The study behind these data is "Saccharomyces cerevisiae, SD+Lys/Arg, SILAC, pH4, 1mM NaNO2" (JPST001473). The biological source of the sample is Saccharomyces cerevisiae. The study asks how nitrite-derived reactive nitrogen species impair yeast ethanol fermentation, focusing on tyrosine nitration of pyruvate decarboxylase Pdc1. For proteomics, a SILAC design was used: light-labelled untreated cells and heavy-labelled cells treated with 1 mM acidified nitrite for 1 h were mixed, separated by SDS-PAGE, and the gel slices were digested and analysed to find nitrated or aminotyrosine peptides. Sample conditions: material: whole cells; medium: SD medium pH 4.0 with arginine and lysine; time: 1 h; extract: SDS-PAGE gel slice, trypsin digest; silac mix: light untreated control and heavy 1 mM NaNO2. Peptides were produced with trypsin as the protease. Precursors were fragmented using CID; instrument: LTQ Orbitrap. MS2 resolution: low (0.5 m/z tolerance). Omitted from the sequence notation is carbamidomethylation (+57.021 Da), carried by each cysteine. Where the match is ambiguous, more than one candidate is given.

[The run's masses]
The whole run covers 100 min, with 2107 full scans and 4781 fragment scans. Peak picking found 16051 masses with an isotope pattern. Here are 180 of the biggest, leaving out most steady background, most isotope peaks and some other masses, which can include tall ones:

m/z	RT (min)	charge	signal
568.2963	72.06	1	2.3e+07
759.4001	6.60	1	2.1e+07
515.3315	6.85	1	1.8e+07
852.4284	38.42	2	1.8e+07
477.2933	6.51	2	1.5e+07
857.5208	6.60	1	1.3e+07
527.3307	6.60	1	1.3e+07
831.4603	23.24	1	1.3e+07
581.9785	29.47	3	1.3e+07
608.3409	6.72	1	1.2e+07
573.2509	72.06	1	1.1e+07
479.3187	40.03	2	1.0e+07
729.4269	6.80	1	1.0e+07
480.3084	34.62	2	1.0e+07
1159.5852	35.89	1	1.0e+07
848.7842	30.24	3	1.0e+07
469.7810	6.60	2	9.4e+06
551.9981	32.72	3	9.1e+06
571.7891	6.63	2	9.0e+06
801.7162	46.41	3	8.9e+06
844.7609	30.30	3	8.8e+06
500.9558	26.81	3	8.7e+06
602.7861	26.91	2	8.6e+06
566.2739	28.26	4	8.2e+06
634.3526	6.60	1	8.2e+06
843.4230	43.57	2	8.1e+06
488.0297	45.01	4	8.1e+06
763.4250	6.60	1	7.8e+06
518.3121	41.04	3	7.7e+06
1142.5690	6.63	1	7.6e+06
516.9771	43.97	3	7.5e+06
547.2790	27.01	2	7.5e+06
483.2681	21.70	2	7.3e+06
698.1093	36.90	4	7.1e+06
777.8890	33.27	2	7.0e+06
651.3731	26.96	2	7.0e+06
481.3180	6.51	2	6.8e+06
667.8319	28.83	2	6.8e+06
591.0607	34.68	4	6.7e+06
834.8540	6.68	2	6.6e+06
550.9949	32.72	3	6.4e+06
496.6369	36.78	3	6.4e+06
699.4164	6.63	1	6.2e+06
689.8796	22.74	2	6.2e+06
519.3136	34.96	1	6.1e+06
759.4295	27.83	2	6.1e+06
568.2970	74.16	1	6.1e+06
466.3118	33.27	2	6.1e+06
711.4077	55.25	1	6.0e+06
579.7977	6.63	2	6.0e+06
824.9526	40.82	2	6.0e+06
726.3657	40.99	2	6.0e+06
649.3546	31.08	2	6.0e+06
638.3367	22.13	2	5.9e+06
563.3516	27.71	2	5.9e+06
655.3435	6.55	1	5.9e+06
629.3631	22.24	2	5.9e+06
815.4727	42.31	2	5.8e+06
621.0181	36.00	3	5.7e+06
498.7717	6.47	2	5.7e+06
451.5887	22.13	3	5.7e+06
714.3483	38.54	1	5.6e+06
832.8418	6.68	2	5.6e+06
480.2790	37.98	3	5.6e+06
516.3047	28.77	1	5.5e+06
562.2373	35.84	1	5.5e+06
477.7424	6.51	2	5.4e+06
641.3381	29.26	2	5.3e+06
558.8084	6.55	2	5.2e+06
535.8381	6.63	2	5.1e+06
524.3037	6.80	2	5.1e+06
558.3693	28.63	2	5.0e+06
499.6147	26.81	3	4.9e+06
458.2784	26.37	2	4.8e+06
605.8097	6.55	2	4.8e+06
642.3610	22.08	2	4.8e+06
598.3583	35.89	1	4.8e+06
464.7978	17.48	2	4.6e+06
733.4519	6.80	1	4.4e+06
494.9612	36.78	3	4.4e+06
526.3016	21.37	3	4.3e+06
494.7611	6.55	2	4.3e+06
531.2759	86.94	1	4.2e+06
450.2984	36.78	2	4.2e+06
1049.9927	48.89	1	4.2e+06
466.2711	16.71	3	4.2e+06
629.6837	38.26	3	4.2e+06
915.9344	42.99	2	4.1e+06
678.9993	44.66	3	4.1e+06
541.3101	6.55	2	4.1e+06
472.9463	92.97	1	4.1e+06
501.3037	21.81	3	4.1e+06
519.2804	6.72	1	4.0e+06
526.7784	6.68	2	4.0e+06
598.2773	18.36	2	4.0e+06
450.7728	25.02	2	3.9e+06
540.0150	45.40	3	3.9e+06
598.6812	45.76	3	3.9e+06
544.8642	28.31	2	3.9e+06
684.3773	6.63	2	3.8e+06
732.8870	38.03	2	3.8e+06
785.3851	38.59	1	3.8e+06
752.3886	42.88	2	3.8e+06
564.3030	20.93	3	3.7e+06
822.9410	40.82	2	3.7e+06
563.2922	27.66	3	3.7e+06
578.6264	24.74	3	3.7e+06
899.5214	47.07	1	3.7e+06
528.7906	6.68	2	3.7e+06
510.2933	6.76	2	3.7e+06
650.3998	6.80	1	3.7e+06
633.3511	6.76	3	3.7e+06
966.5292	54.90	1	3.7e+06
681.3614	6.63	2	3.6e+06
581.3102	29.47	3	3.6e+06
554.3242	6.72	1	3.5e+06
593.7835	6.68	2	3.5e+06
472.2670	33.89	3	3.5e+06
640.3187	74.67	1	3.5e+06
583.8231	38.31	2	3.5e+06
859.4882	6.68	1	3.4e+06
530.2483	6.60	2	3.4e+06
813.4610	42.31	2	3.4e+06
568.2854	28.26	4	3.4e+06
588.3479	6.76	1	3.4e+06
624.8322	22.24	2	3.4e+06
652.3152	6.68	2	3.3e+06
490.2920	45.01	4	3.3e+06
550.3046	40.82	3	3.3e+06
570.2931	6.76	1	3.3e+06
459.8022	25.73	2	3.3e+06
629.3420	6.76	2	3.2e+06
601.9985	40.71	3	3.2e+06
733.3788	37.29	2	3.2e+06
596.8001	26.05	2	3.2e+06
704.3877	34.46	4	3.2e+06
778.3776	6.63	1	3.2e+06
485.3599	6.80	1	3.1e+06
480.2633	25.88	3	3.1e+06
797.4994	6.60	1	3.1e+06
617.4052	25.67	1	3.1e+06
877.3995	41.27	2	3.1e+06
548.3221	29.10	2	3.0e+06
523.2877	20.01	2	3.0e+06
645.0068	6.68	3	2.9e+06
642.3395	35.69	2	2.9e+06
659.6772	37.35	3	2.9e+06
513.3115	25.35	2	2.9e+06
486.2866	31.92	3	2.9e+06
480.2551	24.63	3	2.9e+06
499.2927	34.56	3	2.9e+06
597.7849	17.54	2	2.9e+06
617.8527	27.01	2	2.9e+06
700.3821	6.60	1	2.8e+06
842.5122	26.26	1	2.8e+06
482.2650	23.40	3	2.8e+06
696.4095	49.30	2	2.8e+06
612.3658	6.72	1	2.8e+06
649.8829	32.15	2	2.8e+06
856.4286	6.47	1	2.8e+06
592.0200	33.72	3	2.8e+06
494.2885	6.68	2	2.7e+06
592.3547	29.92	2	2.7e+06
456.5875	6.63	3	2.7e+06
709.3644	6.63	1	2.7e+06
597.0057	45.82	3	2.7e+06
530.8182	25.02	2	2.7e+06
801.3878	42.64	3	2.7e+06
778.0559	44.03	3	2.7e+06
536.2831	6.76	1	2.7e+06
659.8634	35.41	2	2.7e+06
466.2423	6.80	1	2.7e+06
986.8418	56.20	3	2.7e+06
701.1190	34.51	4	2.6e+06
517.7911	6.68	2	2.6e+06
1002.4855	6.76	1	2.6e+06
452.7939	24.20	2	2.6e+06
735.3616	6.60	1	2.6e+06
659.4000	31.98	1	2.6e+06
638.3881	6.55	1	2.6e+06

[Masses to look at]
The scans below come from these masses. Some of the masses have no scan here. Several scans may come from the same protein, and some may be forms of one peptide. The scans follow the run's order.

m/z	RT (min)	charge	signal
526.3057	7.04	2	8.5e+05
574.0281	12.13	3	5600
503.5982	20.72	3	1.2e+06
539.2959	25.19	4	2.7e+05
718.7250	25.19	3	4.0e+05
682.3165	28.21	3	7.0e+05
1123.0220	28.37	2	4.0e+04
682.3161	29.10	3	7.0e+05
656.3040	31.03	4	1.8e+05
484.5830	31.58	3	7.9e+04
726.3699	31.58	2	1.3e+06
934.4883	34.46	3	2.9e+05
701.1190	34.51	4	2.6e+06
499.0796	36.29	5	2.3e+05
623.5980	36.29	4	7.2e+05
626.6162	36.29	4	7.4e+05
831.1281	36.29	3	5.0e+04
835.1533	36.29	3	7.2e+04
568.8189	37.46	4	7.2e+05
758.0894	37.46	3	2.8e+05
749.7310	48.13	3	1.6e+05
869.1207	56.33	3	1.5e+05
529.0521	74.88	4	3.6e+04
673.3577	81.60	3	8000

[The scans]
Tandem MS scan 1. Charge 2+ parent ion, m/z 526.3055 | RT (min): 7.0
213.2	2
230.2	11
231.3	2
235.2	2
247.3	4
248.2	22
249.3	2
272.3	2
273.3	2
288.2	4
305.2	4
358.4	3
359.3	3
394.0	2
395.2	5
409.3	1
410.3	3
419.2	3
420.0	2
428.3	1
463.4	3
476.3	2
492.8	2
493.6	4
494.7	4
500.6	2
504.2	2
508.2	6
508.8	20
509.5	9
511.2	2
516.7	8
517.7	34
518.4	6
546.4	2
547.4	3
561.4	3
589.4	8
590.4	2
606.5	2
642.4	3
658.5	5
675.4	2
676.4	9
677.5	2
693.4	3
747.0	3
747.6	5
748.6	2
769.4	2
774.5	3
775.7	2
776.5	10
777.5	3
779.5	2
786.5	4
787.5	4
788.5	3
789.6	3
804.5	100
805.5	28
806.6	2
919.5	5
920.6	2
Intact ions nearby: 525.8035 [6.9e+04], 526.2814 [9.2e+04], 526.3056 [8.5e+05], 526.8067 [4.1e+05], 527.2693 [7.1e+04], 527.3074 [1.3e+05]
Proposed peptide: FDLISPDIK(+4.03), probability 60% / VPRGEHKTK, probability 10% / something else, probability 30%
More than one peptide fits the precursor and some of the fragments.
Fragment matches for the leading candidate: y4 at 476.3, y6 at 676.4, y7 at 789.6, y6-H2O at 658.5, precursor-H2O++ at 517.7, y6 13C at 677.5

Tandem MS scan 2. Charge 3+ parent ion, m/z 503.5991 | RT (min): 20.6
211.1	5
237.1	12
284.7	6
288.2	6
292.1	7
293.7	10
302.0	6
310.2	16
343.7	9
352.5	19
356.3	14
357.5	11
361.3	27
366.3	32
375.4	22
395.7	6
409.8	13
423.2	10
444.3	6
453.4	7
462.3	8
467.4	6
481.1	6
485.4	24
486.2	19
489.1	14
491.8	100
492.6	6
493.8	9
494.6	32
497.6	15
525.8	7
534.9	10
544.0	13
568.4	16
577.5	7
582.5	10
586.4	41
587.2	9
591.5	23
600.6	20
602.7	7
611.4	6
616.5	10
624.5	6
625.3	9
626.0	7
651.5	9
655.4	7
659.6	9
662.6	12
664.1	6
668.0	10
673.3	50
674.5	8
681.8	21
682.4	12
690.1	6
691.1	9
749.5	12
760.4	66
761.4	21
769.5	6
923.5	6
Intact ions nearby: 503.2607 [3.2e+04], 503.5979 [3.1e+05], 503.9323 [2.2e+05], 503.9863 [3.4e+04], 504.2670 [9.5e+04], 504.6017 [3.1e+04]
Proposed peptide: ARKETYSSYIYK, probability 99%
Fragment matches: y2 at 310.2, y3 at 423.2, y6 at 760.4, y9++ at 577.5, b3 at 356.3, b4 at 485.4, b6 at 749.5, b6++ at 375.4, b9++ at 544.0, b10++ at 600.6, b11++ at 681.8, y5-H2O at 655.4, b4-H2O at 467.4, b6-H2O++ at 366.3, b7-H2O++ at 409.8, b9-H2O++ at 534.9, b10-H2O++ at 591.5, b5++ or y4++ at 293.7, y7++ or b8++ at 462.3, y4 or b5 at 586.4, y5 or b11-H2O++ at 673.3, y6 13C at 761.4

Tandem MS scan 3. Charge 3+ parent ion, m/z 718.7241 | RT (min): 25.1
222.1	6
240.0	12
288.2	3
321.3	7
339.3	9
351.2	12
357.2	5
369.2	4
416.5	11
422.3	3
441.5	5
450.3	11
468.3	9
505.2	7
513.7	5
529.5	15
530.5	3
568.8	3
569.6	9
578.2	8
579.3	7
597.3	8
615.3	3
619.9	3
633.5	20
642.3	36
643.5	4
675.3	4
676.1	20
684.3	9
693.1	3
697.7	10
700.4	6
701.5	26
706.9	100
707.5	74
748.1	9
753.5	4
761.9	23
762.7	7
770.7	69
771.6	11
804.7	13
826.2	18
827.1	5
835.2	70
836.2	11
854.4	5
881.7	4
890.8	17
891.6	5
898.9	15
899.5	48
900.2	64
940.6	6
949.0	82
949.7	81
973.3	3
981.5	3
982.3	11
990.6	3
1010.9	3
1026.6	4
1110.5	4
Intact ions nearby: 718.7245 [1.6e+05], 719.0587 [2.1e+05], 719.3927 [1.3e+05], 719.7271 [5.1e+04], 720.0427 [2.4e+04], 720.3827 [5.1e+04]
Proposed peptide: EKVEEQEQQQQQIIKIR, probability 99%
Fragment matches: y2 at 288.2, y3 at 416.5, y4 at 529.5, y6 at 770.7, y7 at 898.9, y7++ at 450.3, y9++ at 578.2, y10++ at 642.3, y11++ at 706.9, y13++ at 835.2, y14++ at 899.5, y15++ at 949.0, y16+++ at 676.1, b3 at 357.2, b5 at 615.3, b11++ at 693.1, b16++ at 990.6, y7-NH3 at 881.7, y11-H2O++ at 697.7, y13-H2O++ at 826.2, y14-H2O++ at 890.8, b3-H2O at 339.3, b4-H2O at 468.3, b5-H2O at 597.3, b12-H2O++ at 748.1, b13-H2O++ at 804.7, y15+++ or y10-NH3++ at 633.5, y4 13C at 530.5, y6 13C at 771.6

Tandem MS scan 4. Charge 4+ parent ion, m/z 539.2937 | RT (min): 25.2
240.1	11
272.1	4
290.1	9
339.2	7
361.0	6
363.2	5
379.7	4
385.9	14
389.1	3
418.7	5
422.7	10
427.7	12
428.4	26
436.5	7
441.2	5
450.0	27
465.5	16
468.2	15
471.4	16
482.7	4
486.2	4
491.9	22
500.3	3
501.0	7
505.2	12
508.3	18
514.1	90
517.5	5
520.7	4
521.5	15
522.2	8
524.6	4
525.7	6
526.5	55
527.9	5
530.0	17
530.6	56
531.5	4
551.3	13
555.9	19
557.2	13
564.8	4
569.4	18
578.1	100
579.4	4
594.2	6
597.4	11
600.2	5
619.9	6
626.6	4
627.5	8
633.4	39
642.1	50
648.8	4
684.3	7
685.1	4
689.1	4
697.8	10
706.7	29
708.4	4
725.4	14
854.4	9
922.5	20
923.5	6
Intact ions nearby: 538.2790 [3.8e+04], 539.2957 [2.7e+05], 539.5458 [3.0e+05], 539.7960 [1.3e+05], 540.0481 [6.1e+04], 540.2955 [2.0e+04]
Same neutral mass as scan 3, at another charge and at about the same time. The peaks in common include that scan's y7++, y9++, y10++ and y11++.
Proposed peptide: EKVEEQEQQQQQIIKIR, probability 99%
Fragment matches: y7++ at 450.0, y8++ at 514.1, y9++ at 578.1, y10++ at 642.1, y11++ at 706.7, y11+++ at 471.4, y13+++ at 557.2, y15+++ at 633.4, b4 at 486.2, b9++ at 564.8, b2-H2O at 240.1, b3-H2O at 339.2, b4-H2O at 468.2, b5-H2O at 597.4, b6-H2O at 725.4, b7-H2O at 854.4, b8-H2O++ at 491.9, b9-H2O++ at 555.9, y6++ or y9+++ at 385.9

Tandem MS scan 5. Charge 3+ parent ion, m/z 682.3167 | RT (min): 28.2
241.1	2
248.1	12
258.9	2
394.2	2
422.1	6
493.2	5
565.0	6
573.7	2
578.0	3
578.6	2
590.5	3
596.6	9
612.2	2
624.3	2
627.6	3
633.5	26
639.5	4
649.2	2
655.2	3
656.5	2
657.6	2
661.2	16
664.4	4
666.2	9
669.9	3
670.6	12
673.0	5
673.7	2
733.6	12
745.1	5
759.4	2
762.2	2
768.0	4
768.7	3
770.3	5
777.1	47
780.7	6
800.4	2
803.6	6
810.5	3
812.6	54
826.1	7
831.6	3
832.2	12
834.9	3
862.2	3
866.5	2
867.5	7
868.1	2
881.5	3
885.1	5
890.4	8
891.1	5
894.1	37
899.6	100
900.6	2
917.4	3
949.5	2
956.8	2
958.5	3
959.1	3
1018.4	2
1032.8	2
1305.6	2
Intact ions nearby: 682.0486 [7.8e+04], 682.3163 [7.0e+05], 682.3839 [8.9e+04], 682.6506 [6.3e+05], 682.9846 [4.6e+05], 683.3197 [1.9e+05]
Proposed peptide: (+42.01)-SEYASSIHSQM(+15.99)KQFDTK, probability 99%
Fragment matches: y2 at 248.1, y9++ at 565.0, y10++ at 633.5, y12++ at 733.6, y13++ at 777.1, y14++ at 812.6, y15++ at 894.1, y15+++ at 596.6, y16++ at 958.5, b3 at 422.1, b8 at 917.4, b15++ at 899.6, b2-H2O at 241.1, b15-H2O++ at 890.4

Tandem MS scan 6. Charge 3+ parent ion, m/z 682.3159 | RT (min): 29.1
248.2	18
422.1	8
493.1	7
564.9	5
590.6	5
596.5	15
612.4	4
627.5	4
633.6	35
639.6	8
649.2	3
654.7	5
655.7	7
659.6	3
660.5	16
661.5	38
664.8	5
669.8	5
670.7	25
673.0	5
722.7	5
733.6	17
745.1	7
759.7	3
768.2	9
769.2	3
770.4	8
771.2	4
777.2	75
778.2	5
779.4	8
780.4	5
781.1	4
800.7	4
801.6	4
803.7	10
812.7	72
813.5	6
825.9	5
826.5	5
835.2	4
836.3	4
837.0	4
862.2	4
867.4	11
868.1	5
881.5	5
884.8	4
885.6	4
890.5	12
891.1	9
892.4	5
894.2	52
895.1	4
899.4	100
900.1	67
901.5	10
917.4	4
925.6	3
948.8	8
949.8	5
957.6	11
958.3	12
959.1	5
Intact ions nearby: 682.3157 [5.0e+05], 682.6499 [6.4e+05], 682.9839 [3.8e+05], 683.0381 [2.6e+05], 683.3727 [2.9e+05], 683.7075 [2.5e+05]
Same precursor as scan 5. Recurring here: that scan's y2, y9++, y12++, y13++, y14++, y15++, y15+++ and y16++.
Proposed peptide: (+42.01)-SEYASSIHSQM(+15.99)KQFDTK, probability 99%
Fragment matches: y2 at 248.2, y9++ at 564.9, y12++ at 733.6, y13++ at 777.2, y14++ at 812.7, y15++ at 894.2, y15+++ at 596.5, y16++ at 958.3, b3 at 422.1, b8 at 917.4, b15++ at 899.4, y14-H2O++ at 803.7, b15-H2O++ at 890.5, y10++ or b16+++ at 633.6, b13++ or y13-H2O++ at 768.2

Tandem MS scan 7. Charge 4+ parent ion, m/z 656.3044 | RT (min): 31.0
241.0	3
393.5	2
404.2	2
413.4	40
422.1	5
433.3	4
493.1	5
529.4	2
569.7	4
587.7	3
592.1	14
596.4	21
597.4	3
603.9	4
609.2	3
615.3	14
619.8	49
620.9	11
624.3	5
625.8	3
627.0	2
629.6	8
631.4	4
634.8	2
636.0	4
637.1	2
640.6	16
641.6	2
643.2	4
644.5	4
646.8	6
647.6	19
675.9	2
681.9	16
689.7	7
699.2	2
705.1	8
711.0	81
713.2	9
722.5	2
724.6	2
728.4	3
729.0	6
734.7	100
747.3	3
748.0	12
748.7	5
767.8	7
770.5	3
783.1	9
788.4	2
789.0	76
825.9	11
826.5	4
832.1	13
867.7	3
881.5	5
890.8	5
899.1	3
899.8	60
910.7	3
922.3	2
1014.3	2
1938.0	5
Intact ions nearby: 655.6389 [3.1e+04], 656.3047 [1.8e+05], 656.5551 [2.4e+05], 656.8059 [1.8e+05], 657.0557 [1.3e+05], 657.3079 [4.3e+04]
Against scan 5, the neutral mass is about 577.26 Da heavier. The peaks in common include that scan's b3 and b15++. Shifted by that mass, divided by the ion's charge: scan 5's y15+++ to 789.0 (y20+++ here).
Proposed peptide: (+42.01)-SEYASSIHSQM(+15.99)KQFDTKYSGNR, probability 98%
Fragment matches: y4 at 433.3, y5 at 596.4, y7++ at 413.4, y15+++ at 615.3, y17+++ at 681.9, y18+++ at 711.0, y19+++ at 734.7, y20+++ at 789.0, y21+++ at 832.1, b3 at 422.1, b4 at 493.1, b11++ at 640.6, b15++ at 899.8, b17++ at 1014.3, y16-H2O at 1938.0, y20-H2O+++ at 783.1, b2-H2O at 241.0, b3-H2O at 404.2, b11-H2O++ at 631.4, y21-H2O+++ or y7 at 825.9, y5 13C at 597.4

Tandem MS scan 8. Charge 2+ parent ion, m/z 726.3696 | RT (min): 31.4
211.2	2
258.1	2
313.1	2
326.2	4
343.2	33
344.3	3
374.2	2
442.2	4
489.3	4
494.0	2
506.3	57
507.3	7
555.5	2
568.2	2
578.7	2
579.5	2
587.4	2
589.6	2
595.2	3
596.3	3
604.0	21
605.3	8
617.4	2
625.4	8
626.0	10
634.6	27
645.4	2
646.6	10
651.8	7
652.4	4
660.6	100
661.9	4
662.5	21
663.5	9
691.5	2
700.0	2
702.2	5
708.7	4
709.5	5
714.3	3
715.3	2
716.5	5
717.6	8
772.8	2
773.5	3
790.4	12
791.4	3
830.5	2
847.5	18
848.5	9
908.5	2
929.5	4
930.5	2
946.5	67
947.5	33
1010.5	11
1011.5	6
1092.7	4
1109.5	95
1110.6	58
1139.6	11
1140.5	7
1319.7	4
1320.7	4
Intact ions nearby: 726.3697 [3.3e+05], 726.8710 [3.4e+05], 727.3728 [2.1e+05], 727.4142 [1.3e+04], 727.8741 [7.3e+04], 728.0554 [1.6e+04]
Proposed peptide: AIQEYNARYPLN, probability 99%
Fragment matches: y3 at 343.2, y4 at 506.3, y5 at 662.5, y7 at 847.5, y8 at 1010.5, y9 at 1139.6, y10++ at 634.6, b3 at 313.1, b4 at 442.2, b5 at 605.3, b7 at 790.4, b8 at 946.5, b9 at 1109.5, b10++ at 604.0, b11 at 1319.7, b11++ at 660.6, y3-NH3 at 326.2, y4-NH3 at 489.3, y5-NH3 at 645.4, y6-NH3 at 716.5, y7-NH3 at 830.5, y10-H2O++ at 625.4, b7-NH3 at 773.5, b8-NH3 at 929.5, b9-NH3 at 1092.7, precursor-H2O++ at 717.6, y4 13C at 507.3, y5 13C at 663.5, b7 13C at 791.4, y7 13C at 848.5, b8-NH3 13C at 930.5, b8 13C at 947.5, y8 13C at 1011.5, b9 13C at 1110.6, y9 13C at 1140.5, b11 13C at 1320.7

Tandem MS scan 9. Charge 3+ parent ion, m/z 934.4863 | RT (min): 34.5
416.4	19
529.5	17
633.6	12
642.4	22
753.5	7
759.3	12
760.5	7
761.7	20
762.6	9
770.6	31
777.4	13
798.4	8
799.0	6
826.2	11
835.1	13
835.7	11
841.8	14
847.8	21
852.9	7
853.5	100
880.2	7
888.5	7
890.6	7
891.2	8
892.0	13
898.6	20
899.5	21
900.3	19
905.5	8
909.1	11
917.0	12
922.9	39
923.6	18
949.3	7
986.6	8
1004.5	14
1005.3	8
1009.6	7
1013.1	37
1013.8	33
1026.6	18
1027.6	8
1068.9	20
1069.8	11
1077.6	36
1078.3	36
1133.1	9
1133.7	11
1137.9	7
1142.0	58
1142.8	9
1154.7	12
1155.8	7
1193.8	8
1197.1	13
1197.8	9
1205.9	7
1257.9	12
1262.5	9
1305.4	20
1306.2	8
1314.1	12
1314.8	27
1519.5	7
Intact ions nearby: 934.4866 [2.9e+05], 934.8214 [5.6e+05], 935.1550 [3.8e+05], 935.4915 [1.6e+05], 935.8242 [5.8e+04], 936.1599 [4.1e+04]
Against scan 3, the neutral mass is about 647.29 Da heavier. Recurring here: that scan's y3, y4, y7, y13++, y14++ and y15++. Moved by the same mass, divided by the ion's charge: scan 3's b3 to 1004.5 (b8 here), b5 to 1262.5 (b10 here), b16++ to 1314.1 (b21++ here).
Proposed peptide: (+42.01)-SDFQKEKVEEQEQQQQQIIKIR, probability 85% / SDFQK(+42.01)EKVEEQEQQQQQIIKIR, probability 10%
The peaks do not settle the modification site.
Fragment matches for the leading candidate: y3 at 416.4, y4 at 529.5, y5 at 642.4, y7 at 898.6, y8 at 1026.6, y9 at 1154.7, y13++ at 835.1, y14++ at 899.5, y15++ at 949.3, y16++ at 1013.1, y17++ at 1077.6, y18++ at 1142.0, y19++ at 1205.9, y20+++ at 853.5, b6 at 777.4, b7 at 905.5, b8 at 1004.5, b9 at 1133.7, b10 at 1262.5, b19++ at 1193.8, b20++ at 1257.9, b21++ at 1314.1, y6-NH3 at 753.5, y8-NH3 at 1009.6, y9-NH3 at 1137.9, y13-H2O++ at 826.2, y14-H2O++ at 890.6, b6-H2O at 759.3, b8-H2O at 986.6, b21-H2O++ at 1305.4, y18+++ or y12-H2O++ at 761.7, y6 or y12++ at 770.6, y8 13C at 1027.6, y9 13C at 1155.8

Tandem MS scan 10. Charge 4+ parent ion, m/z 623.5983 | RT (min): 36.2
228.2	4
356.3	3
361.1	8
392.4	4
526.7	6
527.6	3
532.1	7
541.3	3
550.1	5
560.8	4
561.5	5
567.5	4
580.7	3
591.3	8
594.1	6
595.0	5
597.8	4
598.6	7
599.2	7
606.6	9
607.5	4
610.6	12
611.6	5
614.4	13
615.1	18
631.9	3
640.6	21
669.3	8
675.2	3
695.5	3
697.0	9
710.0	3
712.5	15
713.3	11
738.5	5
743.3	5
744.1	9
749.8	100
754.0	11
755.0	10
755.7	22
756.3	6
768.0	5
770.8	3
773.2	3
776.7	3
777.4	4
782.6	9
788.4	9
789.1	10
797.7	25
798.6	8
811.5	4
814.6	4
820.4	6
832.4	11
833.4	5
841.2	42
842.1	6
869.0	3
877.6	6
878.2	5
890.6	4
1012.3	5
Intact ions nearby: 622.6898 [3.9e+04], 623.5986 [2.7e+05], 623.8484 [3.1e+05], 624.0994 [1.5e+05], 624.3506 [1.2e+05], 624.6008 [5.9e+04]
Proposed peptide: VKQLENVSSNIVKNAEQHNLVK, probability 99%
Fragment matches: y5 at 610.6, y6 at 738.5, y11++ at 640.6, y12++ at 697.0, y13++ at 754.0, y14++ at 797.7, y15++ at 841.2, y16++ at 890.6, y18++ at 1012.3, y20+++ at 755.7, b3 at 356.3, b6 at 712.5, b7 at 811.5, b16++ at 877.6, b21+++ at 782.6, y5 13C at 611.6

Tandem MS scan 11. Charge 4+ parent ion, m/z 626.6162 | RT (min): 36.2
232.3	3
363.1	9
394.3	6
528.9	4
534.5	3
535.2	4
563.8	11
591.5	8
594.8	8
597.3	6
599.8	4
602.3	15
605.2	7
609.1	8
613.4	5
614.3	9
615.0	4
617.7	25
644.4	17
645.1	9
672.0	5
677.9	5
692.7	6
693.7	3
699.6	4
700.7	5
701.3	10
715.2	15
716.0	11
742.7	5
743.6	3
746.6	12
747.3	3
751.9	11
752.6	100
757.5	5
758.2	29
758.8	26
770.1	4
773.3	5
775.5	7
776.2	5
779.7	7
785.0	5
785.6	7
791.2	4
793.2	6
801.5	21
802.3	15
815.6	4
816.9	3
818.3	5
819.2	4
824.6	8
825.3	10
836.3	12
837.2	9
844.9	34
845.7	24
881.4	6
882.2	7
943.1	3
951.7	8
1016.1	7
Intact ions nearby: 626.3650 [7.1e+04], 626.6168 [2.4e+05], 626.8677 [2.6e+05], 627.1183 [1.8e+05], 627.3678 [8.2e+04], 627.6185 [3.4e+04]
Proposed peptide: VK(+4.03)QLENVSSNIVK(+4.03)NAEQHNLVK(+4.03), probability 99%
Fragment matches: y3 at 363.1, y5 at 614.3, y10++ at 594.8, y11++ at 644.4, y12++ at 701.3, y14++ at 801.5, y15++ at 844.9, y15+++ at 563.8, y18++ at 1016.1, b5 at 602.3, b15++ at 816.9, b16++ at 881.4, b13-H2O++ or y19+++ at 715.2, y13++ or y20+++ at 758.2

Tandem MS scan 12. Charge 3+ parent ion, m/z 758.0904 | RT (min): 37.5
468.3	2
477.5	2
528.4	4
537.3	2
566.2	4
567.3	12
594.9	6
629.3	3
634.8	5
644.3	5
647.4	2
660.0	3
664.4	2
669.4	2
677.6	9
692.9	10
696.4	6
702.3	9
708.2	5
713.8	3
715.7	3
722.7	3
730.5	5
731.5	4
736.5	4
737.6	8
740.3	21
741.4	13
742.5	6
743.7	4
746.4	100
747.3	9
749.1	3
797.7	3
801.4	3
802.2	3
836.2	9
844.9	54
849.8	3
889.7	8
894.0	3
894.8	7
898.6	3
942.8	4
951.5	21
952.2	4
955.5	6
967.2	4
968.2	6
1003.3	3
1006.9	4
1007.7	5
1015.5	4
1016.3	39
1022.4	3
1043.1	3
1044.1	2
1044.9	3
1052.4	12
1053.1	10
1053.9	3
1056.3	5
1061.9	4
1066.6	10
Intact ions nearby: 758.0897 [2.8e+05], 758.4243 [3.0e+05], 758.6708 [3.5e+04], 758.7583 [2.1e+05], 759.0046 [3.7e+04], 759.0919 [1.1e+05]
Proposed peptide: QLENVSSNIVK(+4.03)NAEQHNLVK(+4.03), probability 99%
Fragment matches: y15++ at 844.9, y17++ at 951.5, y18++ at 1016.3, y15-H2O++ at 836.2, b5-NH3 at 567.3, b7-H2O at 740.3, b10-H2O at 1066.6, b7-H2O 13C at 741.4

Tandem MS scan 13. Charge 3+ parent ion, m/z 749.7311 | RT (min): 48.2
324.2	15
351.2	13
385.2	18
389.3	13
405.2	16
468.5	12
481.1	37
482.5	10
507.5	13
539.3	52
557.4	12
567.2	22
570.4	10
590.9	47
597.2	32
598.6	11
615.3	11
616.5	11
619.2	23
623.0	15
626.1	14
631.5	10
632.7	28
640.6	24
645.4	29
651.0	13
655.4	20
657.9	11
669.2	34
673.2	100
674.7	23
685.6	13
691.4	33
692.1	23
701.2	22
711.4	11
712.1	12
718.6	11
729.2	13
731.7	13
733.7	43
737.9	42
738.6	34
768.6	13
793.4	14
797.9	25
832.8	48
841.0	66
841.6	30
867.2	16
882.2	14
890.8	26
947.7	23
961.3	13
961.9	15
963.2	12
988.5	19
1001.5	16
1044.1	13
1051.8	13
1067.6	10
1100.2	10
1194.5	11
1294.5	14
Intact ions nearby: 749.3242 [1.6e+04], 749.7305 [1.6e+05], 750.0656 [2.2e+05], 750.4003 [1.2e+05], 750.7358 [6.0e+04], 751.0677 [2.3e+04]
Compared with scan 10, the neutral mass is about 244.19 Da lighter. Recurring here: that scan's y6, y11++, y14++, y15++ and y16++. Moved by the same mass: scan 10's b7 to 567.2 (b5 here).
Proposed peptide: (-17.03)-QLENVSSNIVKNAEQHNLVK, probability 99%
Fragment matches: y6 at 738.6, y10++ at 590.9, y11++ at 640.6, y14++ at 797.9, y15++ at 841.0, y16++ at 890.8, y17++ at 947.7, b5 at 567.2, b10 at 1067.6, b11++ at 598.6, b12++ at 655.4, b18++ at 1001.5

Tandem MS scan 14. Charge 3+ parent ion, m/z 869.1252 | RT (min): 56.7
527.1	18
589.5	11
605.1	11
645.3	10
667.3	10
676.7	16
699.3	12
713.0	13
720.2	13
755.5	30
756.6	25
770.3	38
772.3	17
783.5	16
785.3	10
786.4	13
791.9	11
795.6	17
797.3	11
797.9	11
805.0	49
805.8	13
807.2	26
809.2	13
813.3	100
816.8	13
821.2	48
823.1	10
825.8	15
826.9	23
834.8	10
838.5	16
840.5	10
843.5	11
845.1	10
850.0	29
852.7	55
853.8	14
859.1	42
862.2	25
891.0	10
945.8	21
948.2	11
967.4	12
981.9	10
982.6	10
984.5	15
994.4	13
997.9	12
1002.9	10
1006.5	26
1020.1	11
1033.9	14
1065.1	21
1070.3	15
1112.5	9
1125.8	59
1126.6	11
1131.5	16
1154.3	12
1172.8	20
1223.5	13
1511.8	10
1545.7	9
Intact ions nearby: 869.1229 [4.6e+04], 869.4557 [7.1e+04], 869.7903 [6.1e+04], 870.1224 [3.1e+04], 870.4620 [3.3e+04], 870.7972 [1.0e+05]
Proposed peptide: no confident match

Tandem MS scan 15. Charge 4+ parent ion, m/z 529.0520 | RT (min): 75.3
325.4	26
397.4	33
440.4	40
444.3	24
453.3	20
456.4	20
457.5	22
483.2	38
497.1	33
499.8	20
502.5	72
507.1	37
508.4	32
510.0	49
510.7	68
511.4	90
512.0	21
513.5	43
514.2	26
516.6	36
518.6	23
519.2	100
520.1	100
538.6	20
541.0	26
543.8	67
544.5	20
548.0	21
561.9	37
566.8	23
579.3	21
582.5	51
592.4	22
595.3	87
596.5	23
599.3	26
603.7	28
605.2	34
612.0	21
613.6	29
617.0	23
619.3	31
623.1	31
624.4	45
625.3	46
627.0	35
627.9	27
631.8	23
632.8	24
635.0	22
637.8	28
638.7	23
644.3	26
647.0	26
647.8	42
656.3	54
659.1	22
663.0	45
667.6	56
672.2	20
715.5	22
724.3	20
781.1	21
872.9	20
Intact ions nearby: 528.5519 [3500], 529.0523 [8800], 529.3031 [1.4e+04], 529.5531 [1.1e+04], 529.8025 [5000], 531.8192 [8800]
Proposed peptide: none found

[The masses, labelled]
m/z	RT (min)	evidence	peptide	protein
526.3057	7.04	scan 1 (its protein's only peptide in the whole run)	FDLISPDIK(+4.03) (uncertain)	EST1, if the peptide is right (rests on one peptide)
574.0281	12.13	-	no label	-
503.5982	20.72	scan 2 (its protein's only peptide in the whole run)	ARKETYSSYIYK	HTB1 (rests on one peptide)
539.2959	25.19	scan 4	EKVEEQEQQQQQIIKIR	RPS20
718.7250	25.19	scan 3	EKVEEQEQQQQQIIKIR	RPS20
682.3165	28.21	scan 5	(+42.01)-SEYASSIHSQM(+15.99)KQFDTK	YOP1
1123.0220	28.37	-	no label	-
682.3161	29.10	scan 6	(+42.01)-SEYASSIHSQM(+15.99)KQFDTK	YOP1
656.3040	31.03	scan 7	(+42.01)-SEYASSIHSQM(+15.99)KQFDTKYSGNR	YOP1
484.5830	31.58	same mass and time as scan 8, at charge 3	AIQEYNARYPLN	ABF2
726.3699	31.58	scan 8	AIQEYNARYPLN	ABF2
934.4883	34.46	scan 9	(+42.01)-SDFQKEKVEEQEQQQQQIIKIR (site uncertain)	RPS20
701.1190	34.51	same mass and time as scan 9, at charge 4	(+42.01)-SDFQKEKVEEQEQQQQQIIKIR (site uncertain)	RPS20
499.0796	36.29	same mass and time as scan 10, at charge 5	VKQLENVSSNIVKNAEQHNLVK	RPS20
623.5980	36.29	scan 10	VKQLENVSSNIVKNAEQHNLVK	RPS20
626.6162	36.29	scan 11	VK(+4.03)QLENVSSNIVK(+4.03)NAEQHNLVK(+4.03)	RPS20
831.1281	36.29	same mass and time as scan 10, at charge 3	VKQLENVSSNIVKNAEQHNLVK	RPS20
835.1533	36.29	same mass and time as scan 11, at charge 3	VK(+4.03)QLENVSSNIVK(+4.03)NAEQHNLVK(+4.03)	RPS20
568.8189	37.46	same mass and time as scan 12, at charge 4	QLENVSSNIVK(+4.03)NAEQHNLVK(+4.03)	RPS20
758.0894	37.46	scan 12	QLENVSSNIVK(+4.03)NAEQHNLVK(+4.03)	RPS20
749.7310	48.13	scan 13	(-17.03)-QLENVSSNIVKNAEQHNLVK	RPS20
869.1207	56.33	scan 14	no label	-
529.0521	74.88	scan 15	no label	-
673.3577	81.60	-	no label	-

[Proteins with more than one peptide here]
- Scans 3, 4, 9, 10, 11, 12 and 13: 4 peptides of Small ribosomal subunit protein uS10 (RPS20, P38701). These scans cover residues 2-23 and 31-52 of its 121 residues.
- Scans 5, 6 and 7: 2 peptides of Protein YOP1 (YOP1, Q12402). These scans cover residues 2-23 of its 180 residues.